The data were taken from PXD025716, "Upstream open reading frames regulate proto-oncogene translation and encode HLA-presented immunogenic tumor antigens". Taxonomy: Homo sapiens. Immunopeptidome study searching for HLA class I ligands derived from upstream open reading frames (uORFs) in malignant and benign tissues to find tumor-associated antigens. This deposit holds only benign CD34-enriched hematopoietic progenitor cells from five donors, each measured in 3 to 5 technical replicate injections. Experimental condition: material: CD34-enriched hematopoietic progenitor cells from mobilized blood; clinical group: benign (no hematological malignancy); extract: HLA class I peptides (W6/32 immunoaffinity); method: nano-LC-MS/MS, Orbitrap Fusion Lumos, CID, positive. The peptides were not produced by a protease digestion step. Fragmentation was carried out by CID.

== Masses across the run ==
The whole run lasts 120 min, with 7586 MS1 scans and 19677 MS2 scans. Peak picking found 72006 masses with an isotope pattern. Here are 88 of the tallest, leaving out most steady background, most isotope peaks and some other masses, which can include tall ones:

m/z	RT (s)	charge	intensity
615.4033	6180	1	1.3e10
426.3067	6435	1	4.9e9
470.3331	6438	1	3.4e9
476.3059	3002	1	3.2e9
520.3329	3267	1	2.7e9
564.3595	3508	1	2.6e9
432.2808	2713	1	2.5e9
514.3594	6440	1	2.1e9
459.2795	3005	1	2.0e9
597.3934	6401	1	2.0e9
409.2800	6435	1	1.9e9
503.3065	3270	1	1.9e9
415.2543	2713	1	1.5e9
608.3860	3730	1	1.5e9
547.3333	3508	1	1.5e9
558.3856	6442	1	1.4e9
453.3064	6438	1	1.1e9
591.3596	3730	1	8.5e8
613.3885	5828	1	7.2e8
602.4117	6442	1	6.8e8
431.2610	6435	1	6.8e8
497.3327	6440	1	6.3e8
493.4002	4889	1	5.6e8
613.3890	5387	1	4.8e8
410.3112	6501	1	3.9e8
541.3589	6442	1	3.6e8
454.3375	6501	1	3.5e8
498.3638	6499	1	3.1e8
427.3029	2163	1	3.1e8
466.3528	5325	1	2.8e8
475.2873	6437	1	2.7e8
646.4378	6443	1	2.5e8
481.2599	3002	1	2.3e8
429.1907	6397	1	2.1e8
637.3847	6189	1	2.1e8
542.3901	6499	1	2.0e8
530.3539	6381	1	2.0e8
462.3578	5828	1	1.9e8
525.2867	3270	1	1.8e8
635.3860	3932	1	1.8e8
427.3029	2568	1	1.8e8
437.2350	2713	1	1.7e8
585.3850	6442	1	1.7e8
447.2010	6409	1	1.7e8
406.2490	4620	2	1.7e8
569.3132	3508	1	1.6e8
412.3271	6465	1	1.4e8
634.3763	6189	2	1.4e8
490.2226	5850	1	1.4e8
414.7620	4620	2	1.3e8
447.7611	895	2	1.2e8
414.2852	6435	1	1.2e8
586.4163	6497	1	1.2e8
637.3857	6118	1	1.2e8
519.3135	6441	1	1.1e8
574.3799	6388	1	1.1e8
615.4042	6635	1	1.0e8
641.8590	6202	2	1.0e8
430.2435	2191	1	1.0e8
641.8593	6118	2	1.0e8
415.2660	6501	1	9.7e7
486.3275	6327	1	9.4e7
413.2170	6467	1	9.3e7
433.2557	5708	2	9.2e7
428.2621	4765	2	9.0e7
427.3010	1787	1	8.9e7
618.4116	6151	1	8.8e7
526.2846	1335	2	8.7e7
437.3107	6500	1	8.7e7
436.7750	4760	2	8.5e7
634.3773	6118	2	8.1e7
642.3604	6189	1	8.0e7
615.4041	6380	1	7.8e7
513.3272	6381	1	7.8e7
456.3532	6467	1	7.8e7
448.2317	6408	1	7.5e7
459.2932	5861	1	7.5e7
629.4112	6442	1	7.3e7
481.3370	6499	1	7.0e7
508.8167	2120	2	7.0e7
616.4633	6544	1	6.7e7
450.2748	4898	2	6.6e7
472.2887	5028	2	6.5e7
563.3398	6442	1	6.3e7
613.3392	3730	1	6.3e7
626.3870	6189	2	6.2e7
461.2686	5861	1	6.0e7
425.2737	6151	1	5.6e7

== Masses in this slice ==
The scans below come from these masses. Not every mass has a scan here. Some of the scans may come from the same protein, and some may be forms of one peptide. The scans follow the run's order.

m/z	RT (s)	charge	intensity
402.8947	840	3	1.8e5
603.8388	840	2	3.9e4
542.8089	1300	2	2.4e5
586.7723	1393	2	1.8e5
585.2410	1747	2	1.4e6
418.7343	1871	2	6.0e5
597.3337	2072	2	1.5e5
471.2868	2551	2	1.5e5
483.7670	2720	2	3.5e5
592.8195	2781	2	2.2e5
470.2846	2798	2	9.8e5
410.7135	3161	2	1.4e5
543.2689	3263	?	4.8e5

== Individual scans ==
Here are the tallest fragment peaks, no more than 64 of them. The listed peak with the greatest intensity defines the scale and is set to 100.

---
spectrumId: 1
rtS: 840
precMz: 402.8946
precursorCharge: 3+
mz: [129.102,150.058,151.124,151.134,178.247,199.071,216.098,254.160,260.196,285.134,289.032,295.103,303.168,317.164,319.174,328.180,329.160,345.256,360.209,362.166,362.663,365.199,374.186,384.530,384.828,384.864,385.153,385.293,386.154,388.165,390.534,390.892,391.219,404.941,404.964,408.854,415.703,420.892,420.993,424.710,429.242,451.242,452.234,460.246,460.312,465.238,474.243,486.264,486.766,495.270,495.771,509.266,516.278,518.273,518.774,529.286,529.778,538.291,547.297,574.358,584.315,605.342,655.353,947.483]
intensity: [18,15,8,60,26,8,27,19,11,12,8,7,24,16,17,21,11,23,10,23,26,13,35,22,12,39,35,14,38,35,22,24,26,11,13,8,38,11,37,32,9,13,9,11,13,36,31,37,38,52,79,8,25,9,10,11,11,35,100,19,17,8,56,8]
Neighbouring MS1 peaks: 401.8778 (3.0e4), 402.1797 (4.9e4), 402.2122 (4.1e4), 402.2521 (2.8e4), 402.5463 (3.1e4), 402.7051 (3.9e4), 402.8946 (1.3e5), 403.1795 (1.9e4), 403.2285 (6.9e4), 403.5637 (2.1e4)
Sequence: RPNQHNTVKL (0.99)
Source protein: DNA primase small subunit (PRIM1, P49642)
Labelled peaks: y2 at 260.20 | y4 at 460.31 | y5 at 574.36 | b2 at 254.16 | b5(2+) at 317.16 | b6(2+) at 374.19 | b7(2+) at 424.71 | b8 at 947.48 | b8(2+) at 474.24 | b9(2+) at 538.29 | b7-H2O(2+) at 415.70 | b8-H2O(2+) at 465.24 | b9-H2O(2+) at 529.29 | b9-NH3(2+) at 529.78

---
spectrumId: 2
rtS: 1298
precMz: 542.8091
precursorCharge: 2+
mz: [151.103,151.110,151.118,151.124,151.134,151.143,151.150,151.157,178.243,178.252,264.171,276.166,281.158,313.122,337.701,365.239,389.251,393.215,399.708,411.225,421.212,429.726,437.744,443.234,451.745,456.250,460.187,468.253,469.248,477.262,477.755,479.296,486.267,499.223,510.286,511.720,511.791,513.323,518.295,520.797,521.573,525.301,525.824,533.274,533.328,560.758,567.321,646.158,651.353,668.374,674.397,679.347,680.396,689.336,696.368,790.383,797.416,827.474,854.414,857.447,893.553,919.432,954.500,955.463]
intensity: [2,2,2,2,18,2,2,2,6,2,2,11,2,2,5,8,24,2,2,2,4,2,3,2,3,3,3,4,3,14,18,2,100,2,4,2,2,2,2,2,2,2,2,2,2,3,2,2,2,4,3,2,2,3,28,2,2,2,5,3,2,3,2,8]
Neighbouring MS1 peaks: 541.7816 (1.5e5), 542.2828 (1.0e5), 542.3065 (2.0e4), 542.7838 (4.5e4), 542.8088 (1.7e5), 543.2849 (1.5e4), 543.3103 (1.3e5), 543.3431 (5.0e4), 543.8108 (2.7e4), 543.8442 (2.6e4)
Sequence: IPAERETRL (0.99)
Source protein: Ubiquitin carboxyl-terminal hydrolase 4 (USP4, Q13107)
Labelled peaks: y3 at 389.25 | y4 at 518.30 | y5 at 674.40 | y5(2+) at 337.70 | y7(2+) at 437.74 | y8(2+) at 486.27 | b4 at 411.23 | b5 at 567.32 | b6 at 696.37 | b7 at 797.42 | b8(2+) at 477.26 | y7-NH3 at 857.45 | y8-NH3 at 954.50 | y8-NH3(2+) at 477.76 | b3-H2O at 264.17 | b4-H2O at 393.22 | b6-NH3 at 679.35 | b8-H2O(2+) at 468.25 | a6 at 668.37

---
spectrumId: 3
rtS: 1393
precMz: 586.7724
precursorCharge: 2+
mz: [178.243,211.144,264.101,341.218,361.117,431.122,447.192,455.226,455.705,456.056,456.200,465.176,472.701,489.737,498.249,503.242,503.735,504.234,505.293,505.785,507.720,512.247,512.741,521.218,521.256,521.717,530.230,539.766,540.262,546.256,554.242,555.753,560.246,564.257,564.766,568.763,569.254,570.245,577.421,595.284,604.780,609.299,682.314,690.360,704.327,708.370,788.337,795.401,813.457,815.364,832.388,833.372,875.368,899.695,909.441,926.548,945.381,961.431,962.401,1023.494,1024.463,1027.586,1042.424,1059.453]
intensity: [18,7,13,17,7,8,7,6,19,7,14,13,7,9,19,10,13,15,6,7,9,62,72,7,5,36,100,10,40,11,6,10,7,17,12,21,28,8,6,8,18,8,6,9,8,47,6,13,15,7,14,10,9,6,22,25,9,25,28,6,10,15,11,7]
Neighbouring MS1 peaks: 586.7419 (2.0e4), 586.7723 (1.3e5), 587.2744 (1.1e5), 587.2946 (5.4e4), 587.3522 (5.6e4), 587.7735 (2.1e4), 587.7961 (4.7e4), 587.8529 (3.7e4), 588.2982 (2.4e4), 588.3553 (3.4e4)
Sequence: IPSSSHVSNNM (0.99)
Source protein: Protein SCAF11 (SCAF11, Q99590)
Labelled peaks: y2 at 264.10 | y4 at 465.18 | y7 at 788.34 | y8 at 875.37 | y9 at 962.40 | y10 at 1059.45 | y10(2+) at 530.23 | b2 at 211.14 | b6 at 609.30 | b7 at 708.37 | b8 at 795.40 | b9 at 909.44 | b9(2+) at 455.23 | b10 at 1023.49 | b10(2+) at 512.25 | y3-NH3 at 361.12 | y9-NH3 at 945.38 | y9-H2O(2+) at 472.70 | y10-NH3 at 1042.42 | y10-NH3(2+) at 521.72 | b7-H2O at 690.36 | b10-H2O(2+) at 503.24 | b10-NH3(2+) at 503.74 | PSSSHV internal at 595.28 | b10-NH3(2+) isotope at 504.23
Probably mixed in: IVEQDTM(+15.99)PPK [z=2] - y3 at 341.22 | y6 at 704.33 | y7 at 832.39 | b7 at 833.37 | y8 at 961.43

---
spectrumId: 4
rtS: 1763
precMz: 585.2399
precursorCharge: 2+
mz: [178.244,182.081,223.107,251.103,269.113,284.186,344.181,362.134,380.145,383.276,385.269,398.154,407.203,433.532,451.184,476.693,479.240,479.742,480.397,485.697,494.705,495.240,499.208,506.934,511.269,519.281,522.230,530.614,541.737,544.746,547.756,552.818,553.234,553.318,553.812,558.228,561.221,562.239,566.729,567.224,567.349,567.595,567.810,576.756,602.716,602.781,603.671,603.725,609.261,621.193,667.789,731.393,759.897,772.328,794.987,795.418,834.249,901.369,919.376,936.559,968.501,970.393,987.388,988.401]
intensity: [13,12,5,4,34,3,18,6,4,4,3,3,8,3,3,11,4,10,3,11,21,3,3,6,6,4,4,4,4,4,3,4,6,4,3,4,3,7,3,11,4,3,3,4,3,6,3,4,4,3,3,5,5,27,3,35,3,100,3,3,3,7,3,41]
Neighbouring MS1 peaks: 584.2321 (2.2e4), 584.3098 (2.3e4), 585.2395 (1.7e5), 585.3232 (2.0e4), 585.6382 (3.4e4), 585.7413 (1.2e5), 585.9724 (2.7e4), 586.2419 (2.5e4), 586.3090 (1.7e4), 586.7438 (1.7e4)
Sequence: SYRDSYESY (0.99)
Source protein: RNA-binding motif protein, X chromosome (RBMX, P38159) (or a close relative)
Labelled peaks: y1 at 182.08 | y2 at 269.11 | y3 at 398.15 | y4 at 561.22 | y7 at 919.38 | b2 at 251.10 | b3 at 407.20 | b4 at 522.23 | b5 at 609.26 | b6 at 772.33 | b7 at 901.37 | b7(2+) at 451.18 | b8 at 988.40 | b8(2+) at 494.71 | y3-H2O at 380.15 | b8-H2O at 970.39 | b8-H2O(2+) at 485.70 | a2 at 223.11

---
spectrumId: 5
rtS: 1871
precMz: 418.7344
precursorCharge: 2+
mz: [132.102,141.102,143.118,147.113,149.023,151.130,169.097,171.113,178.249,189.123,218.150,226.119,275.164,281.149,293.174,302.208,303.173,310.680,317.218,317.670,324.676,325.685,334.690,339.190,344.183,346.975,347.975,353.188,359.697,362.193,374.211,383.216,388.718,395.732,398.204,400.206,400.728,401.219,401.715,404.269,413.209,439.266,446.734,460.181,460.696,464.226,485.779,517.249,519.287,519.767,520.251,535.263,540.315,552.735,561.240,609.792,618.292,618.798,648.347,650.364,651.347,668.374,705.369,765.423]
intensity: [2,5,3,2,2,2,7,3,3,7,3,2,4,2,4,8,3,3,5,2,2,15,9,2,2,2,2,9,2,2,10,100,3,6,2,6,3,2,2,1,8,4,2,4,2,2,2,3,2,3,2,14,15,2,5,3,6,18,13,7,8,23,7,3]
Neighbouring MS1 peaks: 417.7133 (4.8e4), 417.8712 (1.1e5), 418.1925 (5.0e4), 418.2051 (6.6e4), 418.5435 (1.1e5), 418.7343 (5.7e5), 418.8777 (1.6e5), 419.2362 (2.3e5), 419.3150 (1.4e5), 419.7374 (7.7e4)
Sequence: APQTHLGL (0.99)
Source protein: EF-hand domain-containing protein D1 (EFHD1, Q9BUP0) (or a close relative)
Labelled peaks: y1 at 132.10 | y2 at 189.12 | y3 at 302.21 | y4 at 439.27 | y5 at 540.32 | y6 at 668.37 | y6(2+) at 334.69 | y7 at 765.42 | y7(2+) at 383.22 | b2 at 169.10 | b4 at 398.20 | b5 at 535.26 | b6 at 648.35 | b6(2+) at 324.68 | b7 at 705.37 | b7(2+) at 353.19 | y2-H2O at 171.11 | y6-H2O at 650.36 | y6-NH3 at 651.35 | y6-H2O(2+) at 325.69 | y7-H2O(2+) at 374.21 | b5-H2O at 517.25 | b7-H2O(2+) at 344.18 | a2 at 141.10 | PQ internal at 226.12 | PQTH internal at 464.23

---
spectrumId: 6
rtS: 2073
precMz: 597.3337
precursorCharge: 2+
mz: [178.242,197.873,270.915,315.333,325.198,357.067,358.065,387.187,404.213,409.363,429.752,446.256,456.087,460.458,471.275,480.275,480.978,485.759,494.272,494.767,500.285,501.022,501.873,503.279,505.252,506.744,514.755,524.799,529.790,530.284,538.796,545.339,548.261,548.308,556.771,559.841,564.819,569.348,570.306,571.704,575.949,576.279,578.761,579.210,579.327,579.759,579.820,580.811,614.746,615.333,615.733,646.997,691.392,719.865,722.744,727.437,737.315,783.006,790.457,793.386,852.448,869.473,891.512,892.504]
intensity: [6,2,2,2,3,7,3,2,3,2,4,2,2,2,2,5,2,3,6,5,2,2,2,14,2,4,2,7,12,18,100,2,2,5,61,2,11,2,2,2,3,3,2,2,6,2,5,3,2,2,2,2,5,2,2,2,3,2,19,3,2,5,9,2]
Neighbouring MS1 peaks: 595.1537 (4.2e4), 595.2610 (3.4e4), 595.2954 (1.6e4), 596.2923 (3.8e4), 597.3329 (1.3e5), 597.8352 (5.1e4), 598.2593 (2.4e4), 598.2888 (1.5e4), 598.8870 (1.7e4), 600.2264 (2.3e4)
Sequence: APRPPATVTNAV (0.85); else something else (0.15)
Source protein: AP-1 complex subunit mu-1 (AP1M1, Q9BXS5)
Labelled peaks: y4 at 404.21 | y5 at 503.28 | y9 at 869.47 | b3 at 325.20 | b7 at 691.39 | b8 at 790.46 | b9 at 891.51 | b9(2+) at 446.26 | b11(2+) at 538.80 | y4-NH3 at 387.19 | y9-NH3 at 852.45 | b10-H2O(2+) at 494.27 | b10-NH3(2+) at 494.77 | b11-H2O(2+) at 529.79 | b11-NH3(2+) at 530.28

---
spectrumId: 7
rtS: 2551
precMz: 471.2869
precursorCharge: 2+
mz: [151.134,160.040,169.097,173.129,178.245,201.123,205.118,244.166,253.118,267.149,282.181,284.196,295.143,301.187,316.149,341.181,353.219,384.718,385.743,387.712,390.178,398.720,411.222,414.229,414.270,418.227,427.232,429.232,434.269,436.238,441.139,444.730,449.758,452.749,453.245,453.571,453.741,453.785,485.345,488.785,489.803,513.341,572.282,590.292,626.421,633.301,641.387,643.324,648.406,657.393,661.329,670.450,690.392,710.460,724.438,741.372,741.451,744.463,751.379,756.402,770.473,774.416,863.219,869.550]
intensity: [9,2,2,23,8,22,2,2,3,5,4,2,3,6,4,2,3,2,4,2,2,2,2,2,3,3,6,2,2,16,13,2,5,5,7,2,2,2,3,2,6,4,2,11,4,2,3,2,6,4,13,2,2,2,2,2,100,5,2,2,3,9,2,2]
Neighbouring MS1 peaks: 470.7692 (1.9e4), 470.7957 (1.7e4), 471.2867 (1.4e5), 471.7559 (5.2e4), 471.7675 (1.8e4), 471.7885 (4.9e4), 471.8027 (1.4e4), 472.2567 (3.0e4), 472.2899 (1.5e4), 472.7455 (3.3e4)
Sequence: TVDLVIGPK (0.99)
Source protein: Protein-tyrosine kinase 2-beta (PTK2B, Q14289)
Labelled peaks: y2 at 244.17 | y3 at 301.19 | y4 at 414.27 | y5 at 513.34 | y6 at 626.42 | y7 at 741.45 | b2 at 201.12 | b3 at 316.15 | b4 at 429.23 | b6 at 641.39 | b4-H2O at 411.22 | a2 at 173.13

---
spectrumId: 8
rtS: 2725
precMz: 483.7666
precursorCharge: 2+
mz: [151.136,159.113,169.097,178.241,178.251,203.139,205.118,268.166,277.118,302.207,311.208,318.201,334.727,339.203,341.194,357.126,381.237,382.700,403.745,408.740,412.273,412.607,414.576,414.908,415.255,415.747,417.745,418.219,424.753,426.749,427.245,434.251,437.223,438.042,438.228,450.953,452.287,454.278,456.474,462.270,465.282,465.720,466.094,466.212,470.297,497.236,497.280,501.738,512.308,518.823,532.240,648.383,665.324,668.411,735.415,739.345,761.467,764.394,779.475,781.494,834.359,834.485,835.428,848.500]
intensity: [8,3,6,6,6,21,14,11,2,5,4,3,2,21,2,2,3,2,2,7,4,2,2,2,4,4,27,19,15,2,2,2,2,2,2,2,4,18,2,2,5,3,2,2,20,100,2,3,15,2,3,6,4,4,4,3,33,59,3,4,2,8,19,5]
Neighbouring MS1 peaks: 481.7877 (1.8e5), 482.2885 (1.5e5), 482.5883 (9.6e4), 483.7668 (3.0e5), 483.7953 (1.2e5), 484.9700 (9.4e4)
Sequence: SPPSQPAVAL (0.90)
Source protein: Histone deacetylase complex subunit SAP130 (SAP130, Q9H0E3)
Labelled peaks: y2 at 203.14 | y3 at 302.21 | y5 at 470.30 | b5 at 497.24 | b7 at 665.32 | b8 at 764.39 | b9 at 835.43 | PA internal at 169.10 | PAV internal at 268.17 | PAVA internal at 339.20

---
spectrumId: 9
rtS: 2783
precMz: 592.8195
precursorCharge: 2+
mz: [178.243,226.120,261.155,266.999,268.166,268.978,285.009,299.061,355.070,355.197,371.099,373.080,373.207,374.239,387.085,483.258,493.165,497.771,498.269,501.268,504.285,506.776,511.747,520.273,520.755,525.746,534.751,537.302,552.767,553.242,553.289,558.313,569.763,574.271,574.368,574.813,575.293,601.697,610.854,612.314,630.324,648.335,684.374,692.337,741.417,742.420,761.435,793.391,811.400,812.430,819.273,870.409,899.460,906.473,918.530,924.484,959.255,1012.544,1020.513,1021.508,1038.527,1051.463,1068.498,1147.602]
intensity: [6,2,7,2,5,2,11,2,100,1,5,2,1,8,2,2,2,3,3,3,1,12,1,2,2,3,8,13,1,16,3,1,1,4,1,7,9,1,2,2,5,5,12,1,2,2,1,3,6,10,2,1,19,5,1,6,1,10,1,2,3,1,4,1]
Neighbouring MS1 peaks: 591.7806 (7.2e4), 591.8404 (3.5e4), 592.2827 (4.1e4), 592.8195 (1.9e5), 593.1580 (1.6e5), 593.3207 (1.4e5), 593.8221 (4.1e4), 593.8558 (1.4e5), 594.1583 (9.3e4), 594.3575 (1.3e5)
Sequence: ATLSQFYINK (0.99)
Source protein: KIF-binding protein (KIFBP, Q96EK5)
Labelled peaks: y2 at 261.16 | y3 at 374.24 | y4 at 537.30 | y5 at 684.37 | y6 at 812.43 | y7 at 899.46 | y8 at 1012.54 | y8(2+) at 506.78 | b4 at 373.21 | b5 at 501.27 | b6 at 648.34 | b7 at 811.40 | b8 at 924.48 | b9 at 1038.53 | y4-NH3 at 520.27 | y8-H2O(2+) at 497.77 | y8-NH3(2+) at 498.27 | b3-H2O at 268.17 | b4-H2O at 355.20 | b5-H2O at 483.26 | b6-H2O at 630.32 | b7-H2O at 793.39 | b8-H2O at 906.47 | b9-H2O at 1020.51 | b9-NH3 at 1021.51

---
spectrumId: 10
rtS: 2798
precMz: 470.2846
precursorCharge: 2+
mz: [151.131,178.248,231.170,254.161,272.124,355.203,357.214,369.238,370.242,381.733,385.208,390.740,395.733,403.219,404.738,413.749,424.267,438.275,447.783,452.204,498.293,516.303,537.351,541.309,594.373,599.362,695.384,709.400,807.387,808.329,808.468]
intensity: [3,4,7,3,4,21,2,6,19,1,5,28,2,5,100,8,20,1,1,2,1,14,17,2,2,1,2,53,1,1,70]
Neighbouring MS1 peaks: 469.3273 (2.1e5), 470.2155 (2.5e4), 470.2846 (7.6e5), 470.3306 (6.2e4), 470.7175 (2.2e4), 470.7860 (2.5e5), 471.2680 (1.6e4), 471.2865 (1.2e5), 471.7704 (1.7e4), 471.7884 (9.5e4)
Sequence: RPAVIGDVL (0.99)
Source protein: ATP-dependent RNA helicase DDX50 (DDX50, Q9BQ39)
Labelled peaks: y2 at 231.17 | y4 at 403.22 | y5 at 516.30 | b2 at 254.16 | b4 at 424.27 | b5 at 537.35 | b6 at 594.37 | b7 at 709.40 | b7(2+) at 355.20 | b8 at 808.47 | b8(2+) at 404.74 | y4-H2O at 385.21 | y5-H2O at 498.29 | b8-H2O(2+) at 395.73 | GDV internal at 272.12

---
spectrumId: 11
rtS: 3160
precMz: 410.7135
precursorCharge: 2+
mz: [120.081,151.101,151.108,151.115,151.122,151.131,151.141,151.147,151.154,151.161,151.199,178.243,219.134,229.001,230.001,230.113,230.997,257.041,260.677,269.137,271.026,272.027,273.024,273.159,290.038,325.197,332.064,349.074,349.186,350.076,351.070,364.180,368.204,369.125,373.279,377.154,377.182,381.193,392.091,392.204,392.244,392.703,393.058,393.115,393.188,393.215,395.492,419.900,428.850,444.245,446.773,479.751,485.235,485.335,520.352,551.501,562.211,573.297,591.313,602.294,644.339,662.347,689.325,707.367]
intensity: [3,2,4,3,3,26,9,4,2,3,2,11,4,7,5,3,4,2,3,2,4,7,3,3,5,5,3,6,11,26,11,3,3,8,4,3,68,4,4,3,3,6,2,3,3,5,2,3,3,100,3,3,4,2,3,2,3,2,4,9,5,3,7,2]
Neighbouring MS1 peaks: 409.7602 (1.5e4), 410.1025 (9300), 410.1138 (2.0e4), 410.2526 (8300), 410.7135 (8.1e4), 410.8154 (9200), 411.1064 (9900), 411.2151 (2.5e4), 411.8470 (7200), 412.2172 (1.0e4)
Sequence: SAAFPGASL (0.99)
Source protein: DAZ-associated protein 2 (DAZAP2, Q15038)
Labelled peaks: y2 at 219.13 | y5 at 444.25 | y6 at 591.31 | y7 at 662.35 | b3 at 230.11 | b4 at 377.18 | b7 at 602.29 | b8 at 689.33 | y6-H2O at 573.30 | y7-H2O at 644.34 | a4 at 349.19 | Imm-F at 120.08

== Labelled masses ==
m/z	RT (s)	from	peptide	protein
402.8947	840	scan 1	RPNQHNTVKL	PRIM1
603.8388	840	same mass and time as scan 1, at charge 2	RPNQHNTVKL	PRIM1
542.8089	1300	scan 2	IPAERETRL	USP4
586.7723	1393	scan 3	IPSSSHVSNNM	SCAF11
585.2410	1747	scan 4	SYRDSYESY	RBMX (or a close relative)
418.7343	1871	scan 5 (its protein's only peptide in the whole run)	APQTHLGL	EFHD1 (or a close relative) (rests on one peptide)
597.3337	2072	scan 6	APRPPATVTNAV	AP1M1
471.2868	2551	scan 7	TVDLVIGPK	PTK2B
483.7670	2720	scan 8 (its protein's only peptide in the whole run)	SPPSQPAVAL	SAP130 (rests on one peptide)
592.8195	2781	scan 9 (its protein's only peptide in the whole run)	ATLSQFYINK	KIFBP (rests on one peptide)
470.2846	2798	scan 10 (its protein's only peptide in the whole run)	RPAVIGDVL	DDX50 (rests on one peptide)
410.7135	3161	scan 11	SAAFPGASL	DAZAP2
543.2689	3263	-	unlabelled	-